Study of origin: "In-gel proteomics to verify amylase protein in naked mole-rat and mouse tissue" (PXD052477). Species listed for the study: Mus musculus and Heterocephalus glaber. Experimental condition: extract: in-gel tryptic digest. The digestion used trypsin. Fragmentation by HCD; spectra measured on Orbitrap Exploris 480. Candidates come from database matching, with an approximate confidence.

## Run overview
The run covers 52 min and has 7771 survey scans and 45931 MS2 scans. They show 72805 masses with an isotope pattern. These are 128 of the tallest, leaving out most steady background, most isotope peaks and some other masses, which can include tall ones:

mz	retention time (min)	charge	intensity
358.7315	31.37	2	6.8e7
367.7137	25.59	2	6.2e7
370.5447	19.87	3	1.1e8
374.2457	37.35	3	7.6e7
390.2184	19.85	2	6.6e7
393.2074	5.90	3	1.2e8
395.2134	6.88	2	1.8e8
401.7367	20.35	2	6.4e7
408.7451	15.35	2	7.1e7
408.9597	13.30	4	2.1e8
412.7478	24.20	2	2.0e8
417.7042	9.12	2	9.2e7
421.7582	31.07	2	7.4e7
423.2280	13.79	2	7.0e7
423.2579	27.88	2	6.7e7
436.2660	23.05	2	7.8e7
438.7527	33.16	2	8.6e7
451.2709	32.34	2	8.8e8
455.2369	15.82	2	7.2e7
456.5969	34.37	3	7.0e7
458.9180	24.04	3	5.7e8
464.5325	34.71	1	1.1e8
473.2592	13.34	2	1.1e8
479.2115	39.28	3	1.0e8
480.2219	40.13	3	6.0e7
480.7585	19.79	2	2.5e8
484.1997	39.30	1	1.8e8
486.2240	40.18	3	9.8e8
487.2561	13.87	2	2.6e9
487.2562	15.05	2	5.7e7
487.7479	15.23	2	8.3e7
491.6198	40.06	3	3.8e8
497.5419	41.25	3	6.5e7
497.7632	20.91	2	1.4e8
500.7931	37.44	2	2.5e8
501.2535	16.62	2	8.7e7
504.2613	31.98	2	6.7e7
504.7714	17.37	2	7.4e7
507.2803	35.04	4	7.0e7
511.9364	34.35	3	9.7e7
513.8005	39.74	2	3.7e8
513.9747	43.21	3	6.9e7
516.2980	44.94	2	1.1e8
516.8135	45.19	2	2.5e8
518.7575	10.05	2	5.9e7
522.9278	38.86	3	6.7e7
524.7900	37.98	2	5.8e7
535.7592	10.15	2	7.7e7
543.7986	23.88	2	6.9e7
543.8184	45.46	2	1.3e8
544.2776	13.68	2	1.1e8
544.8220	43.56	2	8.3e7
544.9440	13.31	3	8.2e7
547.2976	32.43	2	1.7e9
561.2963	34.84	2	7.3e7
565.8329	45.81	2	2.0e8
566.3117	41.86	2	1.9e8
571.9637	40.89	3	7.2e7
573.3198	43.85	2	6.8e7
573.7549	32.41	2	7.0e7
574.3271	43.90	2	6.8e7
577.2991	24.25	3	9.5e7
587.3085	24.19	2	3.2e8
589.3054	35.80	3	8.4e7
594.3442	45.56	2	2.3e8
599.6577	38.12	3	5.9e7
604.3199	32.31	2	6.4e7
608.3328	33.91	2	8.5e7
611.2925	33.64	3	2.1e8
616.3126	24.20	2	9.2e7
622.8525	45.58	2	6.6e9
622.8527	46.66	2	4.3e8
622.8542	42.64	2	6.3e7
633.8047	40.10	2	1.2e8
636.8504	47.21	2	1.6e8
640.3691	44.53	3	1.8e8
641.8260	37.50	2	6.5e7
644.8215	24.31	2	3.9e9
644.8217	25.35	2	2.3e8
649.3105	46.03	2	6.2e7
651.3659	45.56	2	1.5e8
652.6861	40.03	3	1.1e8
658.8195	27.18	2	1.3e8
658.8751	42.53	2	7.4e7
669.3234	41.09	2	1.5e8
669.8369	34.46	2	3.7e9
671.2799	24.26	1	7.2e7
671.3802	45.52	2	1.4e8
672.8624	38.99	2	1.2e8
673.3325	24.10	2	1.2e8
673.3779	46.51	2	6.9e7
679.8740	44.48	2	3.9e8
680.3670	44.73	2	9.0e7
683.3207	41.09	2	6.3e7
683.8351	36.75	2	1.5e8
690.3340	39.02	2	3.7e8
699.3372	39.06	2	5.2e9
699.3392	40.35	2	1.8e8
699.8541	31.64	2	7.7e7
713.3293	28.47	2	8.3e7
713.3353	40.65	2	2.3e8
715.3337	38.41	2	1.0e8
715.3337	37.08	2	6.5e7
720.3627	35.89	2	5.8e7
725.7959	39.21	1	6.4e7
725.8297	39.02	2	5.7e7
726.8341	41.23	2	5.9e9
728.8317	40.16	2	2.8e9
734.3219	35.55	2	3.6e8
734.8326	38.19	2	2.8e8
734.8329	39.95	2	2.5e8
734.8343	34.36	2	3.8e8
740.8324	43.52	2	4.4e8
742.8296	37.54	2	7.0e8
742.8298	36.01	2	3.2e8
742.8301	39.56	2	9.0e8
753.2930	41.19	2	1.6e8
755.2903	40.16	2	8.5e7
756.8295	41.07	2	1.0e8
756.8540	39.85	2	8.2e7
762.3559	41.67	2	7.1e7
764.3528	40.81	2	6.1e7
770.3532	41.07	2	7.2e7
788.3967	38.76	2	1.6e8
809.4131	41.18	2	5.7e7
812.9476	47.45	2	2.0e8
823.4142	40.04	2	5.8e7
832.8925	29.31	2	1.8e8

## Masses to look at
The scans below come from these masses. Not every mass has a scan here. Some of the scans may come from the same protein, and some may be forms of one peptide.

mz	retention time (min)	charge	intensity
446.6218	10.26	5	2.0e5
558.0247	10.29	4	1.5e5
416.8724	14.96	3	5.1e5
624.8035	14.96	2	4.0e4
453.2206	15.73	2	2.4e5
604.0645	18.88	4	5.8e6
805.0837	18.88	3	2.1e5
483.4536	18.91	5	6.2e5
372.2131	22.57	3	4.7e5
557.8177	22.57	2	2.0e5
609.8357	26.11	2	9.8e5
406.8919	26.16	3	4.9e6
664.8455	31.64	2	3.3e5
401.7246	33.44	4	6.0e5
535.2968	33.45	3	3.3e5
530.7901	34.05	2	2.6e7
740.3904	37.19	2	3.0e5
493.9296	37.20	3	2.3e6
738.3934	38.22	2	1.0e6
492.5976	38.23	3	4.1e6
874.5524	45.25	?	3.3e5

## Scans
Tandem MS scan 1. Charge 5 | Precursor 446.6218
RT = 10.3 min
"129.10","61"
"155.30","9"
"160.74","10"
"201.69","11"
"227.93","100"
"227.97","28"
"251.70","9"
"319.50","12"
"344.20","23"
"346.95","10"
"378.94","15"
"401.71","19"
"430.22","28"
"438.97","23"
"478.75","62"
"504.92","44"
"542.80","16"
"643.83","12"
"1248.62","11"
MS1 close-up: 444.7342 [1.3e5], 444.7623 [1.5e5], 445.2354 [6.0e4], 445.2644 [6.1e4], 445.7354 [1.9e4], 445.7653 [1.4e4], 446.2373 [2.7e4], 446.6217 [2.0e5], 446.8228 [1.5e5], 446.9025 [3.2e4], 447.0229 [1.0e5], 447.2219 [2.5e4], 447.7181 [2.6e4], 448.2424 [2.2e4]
Potential peptides: {"KESDEKPESDKPGDNIRER": 0.90}
Protein: Succinyl-CoA:3-ketoacid-coenzyme A transferase (GW7_19761, G5C4R0, Heterocephalus glaber)
Ion assignments: y8^3+ = 319.50; y5^2+ = 344.20; y6^2+ = 401.71; y7^2+ = 430.22; y8^2+ = 478.75; y13^3+ = 504.92; y9^2+ = 542.80; y11^2+ = 643.83

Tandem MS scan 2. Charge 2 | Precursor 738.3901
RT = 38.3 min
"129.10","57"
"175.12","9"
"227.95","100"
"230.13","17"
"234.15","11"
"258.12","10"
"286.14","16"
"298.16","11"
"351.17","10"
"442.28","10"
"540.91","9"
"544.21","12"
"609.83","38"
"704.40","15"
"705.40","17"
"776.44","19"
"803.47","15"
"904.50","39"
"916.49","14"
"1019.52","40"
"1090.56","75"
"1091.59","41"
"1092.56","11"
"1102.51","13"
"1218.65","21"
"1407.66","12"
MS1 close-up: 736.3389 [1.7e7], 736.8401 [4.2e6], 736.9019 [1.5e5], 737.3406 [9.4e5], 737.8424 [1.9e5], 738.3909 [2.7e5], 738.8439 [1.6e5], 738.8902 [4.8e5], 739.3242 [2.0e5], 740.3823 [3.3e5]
Potential peptides: {"AWKADQAGNVIFR": 0.99}
Protein: Succinyl-CoA:3-ketoacid-coenzyme A transferase (GW7_19761, G5C4R0, Heterocephalus glaber)
Ion assignments: y1 = 175.12; a2 = 230.13; b2 = 258.12; y11^2+ = 609.83; y6 = 705.40; y7 = 776.44; y8 = 904.50; y9 = 1019.52; y10 = 1090.56; y11 = 1218.65

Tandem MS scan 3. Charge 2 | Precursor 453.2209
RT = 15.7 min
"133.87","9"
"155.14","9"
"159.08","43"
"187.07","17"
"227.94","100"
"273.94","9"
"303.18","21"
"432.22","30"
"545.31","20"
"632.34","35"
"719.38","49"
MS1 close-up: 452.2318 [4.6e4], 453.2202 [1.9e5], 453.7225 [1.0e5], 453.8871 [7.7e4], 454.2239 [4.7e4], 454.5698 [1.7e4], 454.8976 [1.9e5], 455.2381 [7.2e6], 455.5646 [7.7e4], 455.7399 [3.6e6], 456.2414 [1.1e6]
Potential peptides: {"DASSLEGAR": 0.99}
Protein: Fatty acid synthase (FASN, A0A0N8EUW9, Heterocephalus glaber)
Ion assignments: a2 = 159.08; b2 = 187.07; y3 = 303.18; y4 = 432.22; y5 = 545.31; y6 = 632.34; y7 = 719.38

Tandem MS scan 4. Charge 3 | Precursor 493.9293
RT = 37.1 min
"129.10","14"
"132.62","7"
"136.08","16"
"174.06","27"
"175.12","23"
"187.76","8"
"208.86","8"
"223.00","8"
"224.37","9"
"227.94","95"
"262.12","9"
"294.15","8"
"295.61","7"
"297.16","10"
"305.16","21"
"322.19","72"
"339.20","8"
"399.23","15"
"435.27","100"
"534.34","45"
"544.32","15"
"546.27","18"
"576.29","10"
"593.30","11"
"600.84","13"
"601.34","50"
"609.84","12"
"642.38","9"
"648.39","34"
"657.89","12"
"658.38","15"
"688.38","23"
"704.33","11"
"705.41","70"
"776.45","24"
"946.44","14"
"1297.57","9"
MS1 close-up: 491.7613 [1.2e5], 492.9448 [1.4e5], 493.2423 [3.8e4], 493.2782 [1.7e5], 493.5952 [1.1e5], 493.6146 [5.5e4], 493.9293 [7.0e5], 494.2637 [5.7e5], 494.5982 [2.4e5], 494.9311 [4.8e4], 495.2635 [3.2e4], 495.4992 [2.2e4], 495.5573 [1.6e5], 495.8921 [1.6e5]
Against scan 2, this peptide measures about 4.00 Da heavier. The peaks in common include that scan's y1, y6, y7 and y11^2+. Moved by the same mass: scan 2's b2 to 262.12.
Potential peptides: {"AW(kyn)KADQAGNVIFR": 0.90}
Protein: Succinyl-CoA:3-ketoacid-coenzyme A transferase (GW7_19761, G5C4R0, Heterocephalus glaber)
Ion assignments: y1 = 175.12; b2 = 262.12; y2-NH3 = 305.16; y2 = 322.19; y3 = 435.27; y4 = 534.34; y11-H2O^2+ = 600.84; y11^2+ = 609.84; y5 = 648.39; y6-NH3 = 688.38; b6 = 704.33; y6 = 705.41; y7 = 776.45; b9 = 946.44

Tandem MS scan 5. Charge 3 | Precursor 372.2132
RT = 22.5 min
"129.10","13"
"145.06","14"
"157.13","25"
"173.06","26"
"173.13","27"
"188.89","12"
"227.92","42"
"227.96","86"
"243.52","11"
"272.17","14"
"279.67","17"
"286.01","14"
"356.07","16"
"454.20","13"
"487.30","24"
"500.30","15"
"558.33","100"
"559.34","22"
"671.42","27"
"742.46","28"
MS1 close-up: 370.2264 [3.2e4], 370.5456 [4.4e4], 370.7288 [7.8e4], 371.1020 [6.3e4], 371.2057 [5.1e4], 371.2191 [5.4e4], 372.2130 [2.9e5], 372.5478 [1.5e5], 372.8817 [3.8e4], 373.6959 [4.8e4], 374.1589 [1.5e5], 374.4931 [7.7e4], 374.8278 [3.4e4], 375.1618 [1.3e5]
Potential peptides: {"DGSIAIASKPR": 0.99}
Protein: Succinyl-CoA:3-ketoacid-coenzyme A transferase (GW7_19761, G5C4R0, Heterocephalus glaber)
Ion assignments: a2 = 145.06; b2 = 173.06; y2 = 272.17; y5^2+ = 279.67; y4 = 487.30; y10^2+ = 500.30; y5 = 558.33; y6 = 671.42; y7 = 742.46

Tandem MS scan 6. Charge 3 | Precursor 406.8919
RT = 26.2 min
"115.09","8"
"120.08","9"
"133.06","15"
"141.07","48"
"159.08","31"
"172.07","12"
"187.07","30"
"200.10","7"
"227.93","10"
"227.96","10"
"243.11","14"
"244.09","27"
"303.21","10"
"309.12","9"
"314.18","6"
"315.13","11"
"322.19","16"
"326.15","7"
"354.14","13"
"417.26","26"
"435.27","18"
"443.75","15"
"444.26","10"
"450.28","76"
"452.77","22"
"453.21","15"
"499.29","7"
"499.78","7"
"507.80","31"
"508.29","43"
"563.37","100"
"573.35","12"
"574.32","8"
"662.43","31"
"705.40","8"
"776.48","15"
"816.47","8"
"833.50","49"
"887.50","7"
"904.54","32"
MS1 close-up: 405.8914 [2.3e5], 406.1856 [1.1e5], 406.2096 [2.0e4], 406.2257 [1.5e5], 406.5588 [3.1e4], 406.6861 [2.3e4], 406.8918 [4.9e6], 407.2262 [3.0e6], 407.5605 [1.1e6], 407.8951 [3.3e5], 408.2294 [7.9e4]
Potential peptides: {"ADQAGNVIFRK": 0.99}
Protein: Succinyl-CoA:3-ketoacid-coenzyme A transferase (GW7_19761, G5C4R0, Heterocephalus glaber)
Ion assignments: immonium F = 120.08; a2 = 159.08; internal GN = 172.07; b2 = 187.07; internal QA = 200.10; internal AGN = 243.11; internal DQ = 244.09; y2 = 303.21; b3 = 315.13; y7^2+ = 417.26; y8-NH3^2+ = 444.26; y3 = 450.28; y8^2+ = 452.77; y9-NH3^2+ = 508.29; y4 = 563.37; y10^2+ = 574.32; y5 = 662.43; y6 = 776.48; y7-NH3 = 816.47; y7 = 833.50; y8-NH3 = 887.50; y8 = 904.54

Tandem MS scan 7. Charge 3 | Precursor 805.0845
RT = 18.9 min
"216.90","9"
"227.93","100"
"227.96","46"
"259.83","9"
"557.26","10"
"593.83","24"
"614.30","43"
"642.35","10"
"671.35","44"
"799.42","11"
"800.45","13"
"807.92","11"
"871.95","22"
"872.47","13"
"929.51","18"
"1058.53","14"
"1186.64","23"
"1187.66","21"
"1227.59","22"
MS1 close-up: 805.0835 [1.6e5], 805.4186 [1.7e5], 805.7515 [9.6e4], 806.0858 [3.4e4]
Potential peptides: {"LSIRKESDEKPESDKPGDNIR": 0.90}
Protein: Succinyl-CoA:3-ketoacid-coenzyme A transferase (GW7_19761, G5C4R0, Heterocephalus glaber)
Ion assignments: y5-NH3 = 557.26; b10^2+ = 593.83; y11^2+ = 614.30; b11^2+ = 642.35; y6 = 671.35; p-NH3^3+ = 799.42; b15^2+ = 871.95; b8 = 929.51; b9 = 1058.53; b10 = 1186.64; y11 = 1227.59

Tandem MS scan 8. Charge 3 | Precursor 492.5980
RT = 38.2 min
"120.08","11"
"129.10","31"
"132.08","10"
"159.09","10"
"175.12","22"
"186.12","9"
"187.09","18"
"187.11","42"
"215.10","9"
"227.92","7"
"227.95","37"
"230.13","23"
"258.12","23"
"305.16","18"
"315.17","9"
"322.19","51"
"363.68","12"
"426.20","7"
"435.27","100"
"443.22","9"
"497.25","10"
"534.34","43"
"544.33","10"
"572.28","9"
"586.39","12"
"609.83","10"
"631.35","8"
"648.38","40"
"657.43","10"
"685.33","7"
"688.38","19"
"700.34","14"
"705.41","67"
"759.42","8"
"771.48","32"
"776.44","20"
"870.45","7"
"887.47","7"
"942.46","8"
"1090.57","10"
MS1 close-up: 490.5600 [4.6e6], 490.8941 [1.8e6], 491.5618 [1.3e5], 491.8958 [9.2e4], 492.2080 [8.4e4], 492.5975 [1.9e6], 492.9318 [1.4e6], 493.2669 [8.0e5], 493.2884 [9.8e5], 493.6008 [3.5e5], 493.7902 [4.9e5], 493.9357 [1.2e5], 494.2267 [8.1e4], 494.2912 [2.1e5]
Same neutral mass as scan 2, at another charge and at about the same time. Shared peaks include that scan's b2, y1, y6, y7, y10 and y11^2+.
Potential peptides: {"AWKADQAGNVIFR": 0.99}
Protein: Succinyl-CoA:3-ketoacid-coenzyme A transferase (GW7_19761, G5C4R0, Heterocephalus glaber)
Ion assignments: immonium F = 120.08; immonium W = 159.09; y1 = 175.12; a2 = 230.13; b2 = 258.12; y2-NH3 = 305.16; y2 = 322.19; y3 = 435.27; internal KADQ = 443.22; y4 = 534.34; b5 = 572.28; y11^2+ = 609.83; y5-NH3 = 631.35; y5 = 648.38; y6-NH3 = 688.38; b6 = 700.34; y6 = 705.41; y7-NH3 = 759.42; y7 = 776.44; y8-NH3 = 887.47; y10 = 1090.57

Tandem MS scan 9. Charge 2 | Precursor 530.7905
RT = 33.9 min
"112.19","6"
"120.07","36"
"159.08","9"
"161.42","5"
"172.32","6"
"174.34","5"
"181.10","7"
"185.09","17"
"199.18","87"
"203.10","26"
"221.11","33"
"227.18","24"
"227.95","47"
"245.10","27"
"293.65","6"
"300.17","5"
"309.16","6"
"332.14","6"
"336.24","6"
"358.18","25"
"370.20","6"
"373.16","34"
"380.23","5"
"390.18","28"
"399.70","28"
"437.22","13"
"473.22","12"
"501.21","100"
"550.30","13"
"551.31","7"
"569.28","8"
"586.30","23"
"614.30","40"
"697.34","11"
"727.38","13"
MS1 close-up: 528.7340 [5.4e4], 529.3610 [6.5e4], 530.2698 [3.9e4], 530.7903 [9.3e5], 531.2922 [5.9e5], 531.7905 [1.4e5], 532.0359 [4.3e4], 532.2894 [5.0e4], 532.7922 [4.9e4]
Potential peptides: {"LIPM(ox)QQITT": 0.99}
Protein: Succinyl-CoA:3-ketoacid-coenzyme A transferase (GW7_19761, G5C4R0, Heterocephalus glaber)
Ion assignments: y1 = 120.07; a2 = 199.18; y2-H2O = 203.10; y2 = 221.11; b2 = 227.18; internal IPM(ox) = 358.18; internal PM(ox)Q = 373.16; internal PM(ox)QQ = 501.21; internal PM(ox)QQI = 614.30; b6 = 727.38

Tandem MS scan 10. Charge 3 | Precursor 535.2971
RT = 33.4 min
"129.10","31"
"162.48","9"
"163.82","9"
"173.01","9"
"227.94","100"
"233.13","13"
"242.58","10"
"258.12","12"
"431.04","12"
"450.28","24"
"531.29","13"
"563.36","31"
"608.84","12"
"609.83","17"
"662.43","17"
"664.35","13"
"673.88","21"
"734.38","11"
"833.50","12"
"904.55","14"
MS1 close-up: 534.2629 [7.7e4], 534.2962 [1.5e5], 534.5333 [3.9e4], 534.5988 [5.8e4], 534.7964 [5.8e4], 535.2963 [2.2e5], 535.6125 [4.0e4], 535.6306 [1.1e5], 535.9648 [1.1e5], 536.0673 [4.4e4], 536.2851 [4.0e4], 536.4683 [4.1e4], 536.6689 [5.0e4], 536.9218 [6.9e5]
Compared with scan 8, the neutral mass is about 128.10 Da heavier. The peaks in common include that scan's b2. Shifted by that mass: that scan's y2 to 450.28 (y3 here), y3 to 563.36 (y4 here), y4 to 662.43 (y5 here), y6 to 833.50 (y7 here), y7 to 904.55 (y8 here).
Potential peptides: {"AWKADQAGNVIFRK": 0.99}
Protein: Succinyl-CoA:3-ketoacid-coenzyme A transferase (GW7_19761, G5C4R0, Heterocephalus glaber)
Ion assignments: y1-H2O = 129.10; b2 = 258.12; y3 = 450.28; y4 = 563.36; y11^2+ = 609.83; y5 = 662.43; y12^2+ = 673.88; y7 = 833.50; y8 = 904.55

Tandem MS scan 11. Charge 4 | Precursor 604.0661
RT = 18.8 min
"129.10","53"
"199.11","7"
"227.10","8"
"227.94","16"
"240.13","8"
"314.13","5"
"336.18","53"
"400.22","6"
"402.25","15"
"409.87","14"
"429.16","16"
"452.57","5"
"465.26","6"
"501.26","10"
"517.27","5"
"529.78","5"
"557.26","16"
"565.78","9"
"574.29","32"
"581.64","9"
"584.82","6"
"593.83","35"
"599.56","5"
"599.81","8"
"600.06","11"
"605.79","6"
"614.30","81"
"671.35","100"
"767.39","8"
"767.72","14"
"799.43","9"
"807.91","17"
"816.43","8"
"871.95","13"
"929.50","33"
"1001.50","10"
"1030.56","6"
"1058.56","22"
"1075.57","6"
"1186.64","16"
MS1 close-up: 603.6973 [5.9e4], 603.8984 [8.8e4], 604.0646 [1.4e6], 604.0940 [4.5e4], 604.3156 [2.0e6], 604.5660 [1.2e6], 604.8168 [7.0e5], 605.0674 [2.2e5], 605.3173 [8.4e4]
Same neutral mass as scan 7, in a different charge state and at about the same time. Shared peaks include that scan's b8, b10, b10^2+, b15^2+, y6 and y11^2+.
Potential peptides: {"LSIRKESDEKPESDKPGDNIR": 0.99}
Protein: Succinyl-CoA:3-ketoacid-coenzyme A transferase (GW7_19761, G5C4R0, Heterocephalus glaber)
Ion assignments: internal PE-CO = 199.11; internal PE = 227.10; internal PES = 314.13; y6^2+ = 336.18; y7^2+ = 400.22; y3 = 402.25; y11^3+ = 409.87; internal PESD = 429.16; y12^3+ = 452.57; b8^2+ = 465.26; y9^2+ = 501.26; y4 = 517.27; b9^2+ = 529.78; internal PESDK = 557.26; y10^2+ = 565.78; y5 = 574.29; b15^3+ = 581.64; b10-H2O^2+ = 584.82; b10^2+ = 593.83; p-H2O^4+ = 599.56; p-NH3^4+ = 599.81; p-NH3^4+ iso1 = 600.06; y11-NH3^2+ = 605.79; y11^2+ = 614.30; y6 = 671.35; y20^3+ = 767.39; b14^2+ = 807.91; b15^2+ = 871.95; b8 = 929.50; y9 = 1001.50; a9 = 1030.56; b9 = 1058.56; b10 = 1186.64

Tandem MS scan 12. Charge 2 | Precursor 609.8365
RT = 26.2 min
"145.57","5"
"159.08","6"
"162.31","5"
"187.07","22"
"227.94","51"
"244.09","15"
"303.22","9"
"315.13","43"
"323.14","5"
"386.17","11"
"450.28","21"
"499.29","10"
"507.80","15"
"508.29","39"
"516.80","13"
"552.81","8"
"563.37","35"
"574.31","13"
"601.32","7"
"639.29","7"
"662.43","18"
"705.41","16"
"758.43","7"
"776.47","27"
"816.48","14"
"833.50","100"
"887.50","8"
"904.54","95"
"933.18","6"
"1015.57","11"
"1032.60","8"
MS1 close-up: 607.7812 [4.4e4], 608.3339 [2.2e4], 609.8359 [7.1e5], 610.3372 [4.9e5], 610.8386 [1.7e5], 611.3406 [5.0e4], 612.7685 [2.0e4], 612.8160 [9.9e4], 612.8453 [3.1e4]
The same neutral mass as scan 6, in a different charge state and at about the same time. Shared peaks include scan 6's y2, y3, y4, y5, y6, y7, y8 and y10^2+.
Potential peptides: {"ADQAGNVIFRK": 0.99}
Protein: Succinyl-CoA:3-ketoacid-coenzyme A transferase (GW7_19761, G5C4R0, Heterocephalus glaber)
Ion assignments: a2 = 159.08; b2 = 187.07; internal DQ = 244.09; y2 = 303.22; b3 = 315.13; b4 = 386.17; y3 = 450.28; y9-NH3^2+ = 508.29; y9^2+ = 516.80; y4 = 563.37; y10^2+ = 574.31; p-NH3^2+ = 601.32; y5 = 662.43; y6 = 776.47; y7-NH3 = 816.48; y7 = 833.50; y8-NH3 = 887.50; y8 = 904.54; y9-NH3 = 1015.57; y9 = 1032.60

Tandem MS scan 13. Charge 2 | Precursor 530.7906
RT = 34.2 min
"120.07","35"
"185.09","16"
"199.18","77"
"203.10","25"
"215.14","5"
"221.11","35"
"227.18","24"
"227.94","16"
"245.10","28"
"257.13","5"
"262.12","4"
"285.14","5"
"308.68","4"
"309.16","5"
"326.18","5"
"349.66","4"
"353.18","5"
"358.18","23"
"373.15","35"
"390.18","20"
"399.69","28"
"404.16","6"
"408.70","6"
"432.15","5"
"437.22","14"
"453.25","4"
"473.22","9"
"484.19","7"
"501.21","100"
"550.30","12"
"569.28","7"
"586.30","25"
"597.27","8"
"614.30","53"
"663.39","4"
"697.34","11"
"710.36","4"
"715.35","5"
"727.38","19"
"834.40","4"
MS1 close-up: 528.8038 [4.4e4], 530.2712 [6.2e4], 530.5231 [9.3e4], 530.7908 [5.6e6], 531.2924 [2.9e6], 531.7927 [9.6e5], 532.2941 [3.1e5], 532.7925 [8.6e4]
The same precursor as scan 9 and at about the same time. The peaks in common include that scan's b2, b6, y1 and y2.
Potential peptides: {"LIPM(ox)QQITT": 0.99}
Protein: Succinyl-CoA:3-ketoacid-coenzyme A transferase (GW7_19761, G5C4R0, Heterocephalus glaber)
Ion assignments: y1 = 120.07; a2 = 199.18; y2-H2O = 203.10; y2 = 221.11; b2 = 227.18; internal PM(ox)Q = 373.15; internal M(ox)QQ = 404.16; b4-H2O = 453.25; internal PM(ox)QQ = 501.21; internal PM(ox)QQI = 614.30; b6-CH4SO = 663.39; b6-NH3 = 710.36; internal PM(ox)QQIT = 715.35; b6 = 727.38; y7 = 834.40

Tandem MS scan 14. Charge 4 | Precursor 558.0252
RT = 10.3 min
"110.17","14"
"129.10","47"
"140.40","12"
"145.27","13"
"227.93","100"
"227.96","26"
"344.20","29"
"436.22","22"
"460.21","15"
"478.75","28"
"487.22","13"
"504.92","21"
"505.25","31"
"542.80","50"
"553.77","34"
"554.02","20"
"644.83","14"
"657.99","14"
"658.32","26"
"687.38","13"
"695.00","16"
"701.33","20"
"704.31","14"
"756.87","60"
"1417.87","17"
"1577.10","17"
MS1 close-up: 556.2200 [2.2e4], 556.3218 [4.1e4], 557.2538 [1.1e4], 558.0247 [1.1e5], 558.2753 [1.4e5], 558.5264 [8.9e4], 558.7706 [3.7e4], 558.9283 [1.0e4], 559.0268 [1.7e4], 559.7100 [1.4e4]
The same neutral mass as scan 1, at another charge and at about the same time. The peaks in common include that scan's y5^2+, y8^2+, y9^2+ and y13^3+.
Potential peptides: {"KESDEKPESDKPGDNIRER": 0.90}
Protein: Succinyl-CoA:3-ketoacid-coenzyme A transferase (GW7_19761, G5C4R0, Heterocephalus glaber)
Ion assignments: y5^2+ = 344.20; b4 = 460.21; y8^2+ = 478.75; y13^3+ = 504.92; y9^2+ = 542.80; p-NH3^4+ = 553.77; p-NH3^4+ iso1 = 554.02; y17^3+ = 657.99; y17^3+ iso1 = 658.32; y13^2+ = 756.87

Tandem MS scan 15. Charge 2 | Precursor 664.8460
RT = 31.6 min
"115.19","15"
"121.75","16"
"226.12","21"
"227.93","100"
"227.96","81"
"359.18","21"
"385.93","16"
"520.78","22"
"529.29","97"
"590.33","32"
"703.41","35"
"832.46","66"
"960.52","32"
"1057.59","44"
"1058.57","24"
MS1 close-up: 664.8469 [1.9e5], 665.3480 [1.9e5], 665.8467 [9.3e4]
Potential peptides: {"VGDPQELNSITR": 0.90}
Protein: Fatty acid synthase (FASN, A0A0N8EUW9, Heterocephalus glaber)
Ion assignments: internal PQ = 226.12; y9-NH3^2+ = 520.78; y9^2+ = 529.29; y5 = 590.33; y6 = 703.41; y7 = 832.46; y8 = 960.52

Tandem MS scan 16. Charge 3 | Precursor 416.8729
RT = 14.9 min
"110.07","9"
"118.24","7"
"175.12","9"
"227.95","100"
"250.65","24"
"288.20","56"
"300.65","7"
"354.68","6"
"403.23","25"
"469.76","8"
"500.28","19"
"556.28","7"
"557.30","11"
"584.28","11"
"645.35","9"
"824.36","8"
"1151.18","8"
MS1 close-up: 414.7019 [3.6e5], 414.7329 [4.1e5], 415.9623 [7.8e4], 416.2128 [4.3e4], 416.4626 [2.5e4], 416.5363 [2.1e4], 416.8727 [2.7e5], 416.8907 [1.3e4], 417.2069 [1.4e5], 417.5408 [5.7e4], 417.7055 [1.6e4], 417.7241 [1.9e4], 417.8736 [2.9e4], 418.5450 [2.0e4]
Potential peptides: {"M(ox)TRAESGPDLR": 0.99}
Protein: Desmoplakin (Dsp, E9Q557, Mus musculus)
Ion assignments: y1 = 175.12; y4^2+ = 250.65; y2 = 288.20; y3 = 403.23; y4 = 500.28; y5 = 557.30

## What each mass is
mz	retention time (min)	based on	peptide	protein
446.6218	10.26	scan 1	KESDEKPESDKPGDNIRER	Succinyl-CoA:3-ketoacid-coenzyme A transferase (G5C4R0)
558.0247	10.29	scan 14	KESDEKPESDKPGDNIRER	Succinyl-CoA:3-ketoacid-coenzyme A transferase (G5C4R0)
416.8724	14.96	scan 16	M(ox)TRAESGPDLR	Dsp
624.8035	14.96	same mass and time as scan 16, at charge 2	M(ox)TRAESGPDLR	Dsp
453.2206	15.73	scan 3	DASSLEGAR	FASN
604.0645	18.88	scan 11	LSIRKESDEKPESDKPGDNIR	Succinyl-CoA:3-ketoacid-coenzyme A transferase (G5C4R0)
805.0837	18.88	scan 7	LSIRKESDEKPESDKPGDNIR	Succinyl-CoA:3-ketoacid-coenzyme A transferase (G5C4R0)
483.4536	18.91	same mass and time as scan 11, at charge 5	LSIRKESDEKPESDKPGDNIR	Succinyl-CoA:3-ketoacid-coenzyme A transferase (G5C4R0)
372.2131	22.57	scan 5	DGSIAIASKPR	Succinyl-CoA:3-ketoacid-coenzyme A transferase (G5C4R0)
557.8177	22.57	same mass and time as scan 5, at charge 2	DGSIAIASKPR	Succinyl-CoA:3-ketoacid-coenzyme A transferase (G5C4R0)
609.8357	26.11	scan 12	ADQAGNVIFRK	Succinyl-CoA:3-ketoacid-coenzyme A transferase (G5C4R0)
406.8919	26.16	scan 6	ADQAGNVIFRK	Succinyl-CoA:3-ketoacid-coenzyme A transferase (G5C4R0)
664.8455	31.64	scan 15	VGDPQELNSITR	FASN
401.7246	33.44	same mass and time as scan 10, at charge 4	AWKADQAGNVIFRK	Succinyl-CoA:3-ketoacid-coenzyme A transferase (G5C4R0)
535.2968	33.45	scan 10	AWKADQAGNVIFRK	Succinyl-CoA:3-ketoacid-coenzyme A transferase (G5C4R0)
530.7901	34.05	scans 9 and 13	LIPM(ox)QQITT	Succinyl-CoA:3-ketoacid-coenzyme A transferase (G5C4R0)
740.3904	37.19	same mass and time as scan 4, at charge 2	AW(kyn)KADQAGNVIFR	Succinyl-CoA:3-ketoacid-coenzyme A transferase (G5C4R0)
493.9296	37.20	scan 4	AW(kyn)KADQAGNVIFR	Succinyl-CoA:3-ketoacid-coenzyme A transferase (G5C4R0)
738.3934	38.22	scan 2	AWKADQAGNVIFR	Succinyl-CoA:3-ketoacid-coenzyme A transferase (G5C4R0)
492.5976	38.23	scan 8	AWKADQAGNVIFR	Succinyl-CoA:3-ketoacid-coenzyme A transferase (G5C4R0)
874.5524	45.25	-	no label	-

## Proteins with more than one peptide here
- Scans 1, 2, 4, 5, 6, 7, 8, 9, 10, 11, 12, 13 and 14: 7 peptides of Succinyl-CoA:3-ketoacid-coenzyme A transferase (GW7_19761, G5C4R0, Heterocephalus glaber). These scans cover residues 199-209, 234-247, 304-326 and 534-542 of its 542 residues.
- Scans 3 and 15: 2 peptides of Fatty acid synthase (FASN, A0A0N8EUW9, Heterocephalus glaber). These scans cover residues 299-310 and 1940-1948 of its 2506 residues.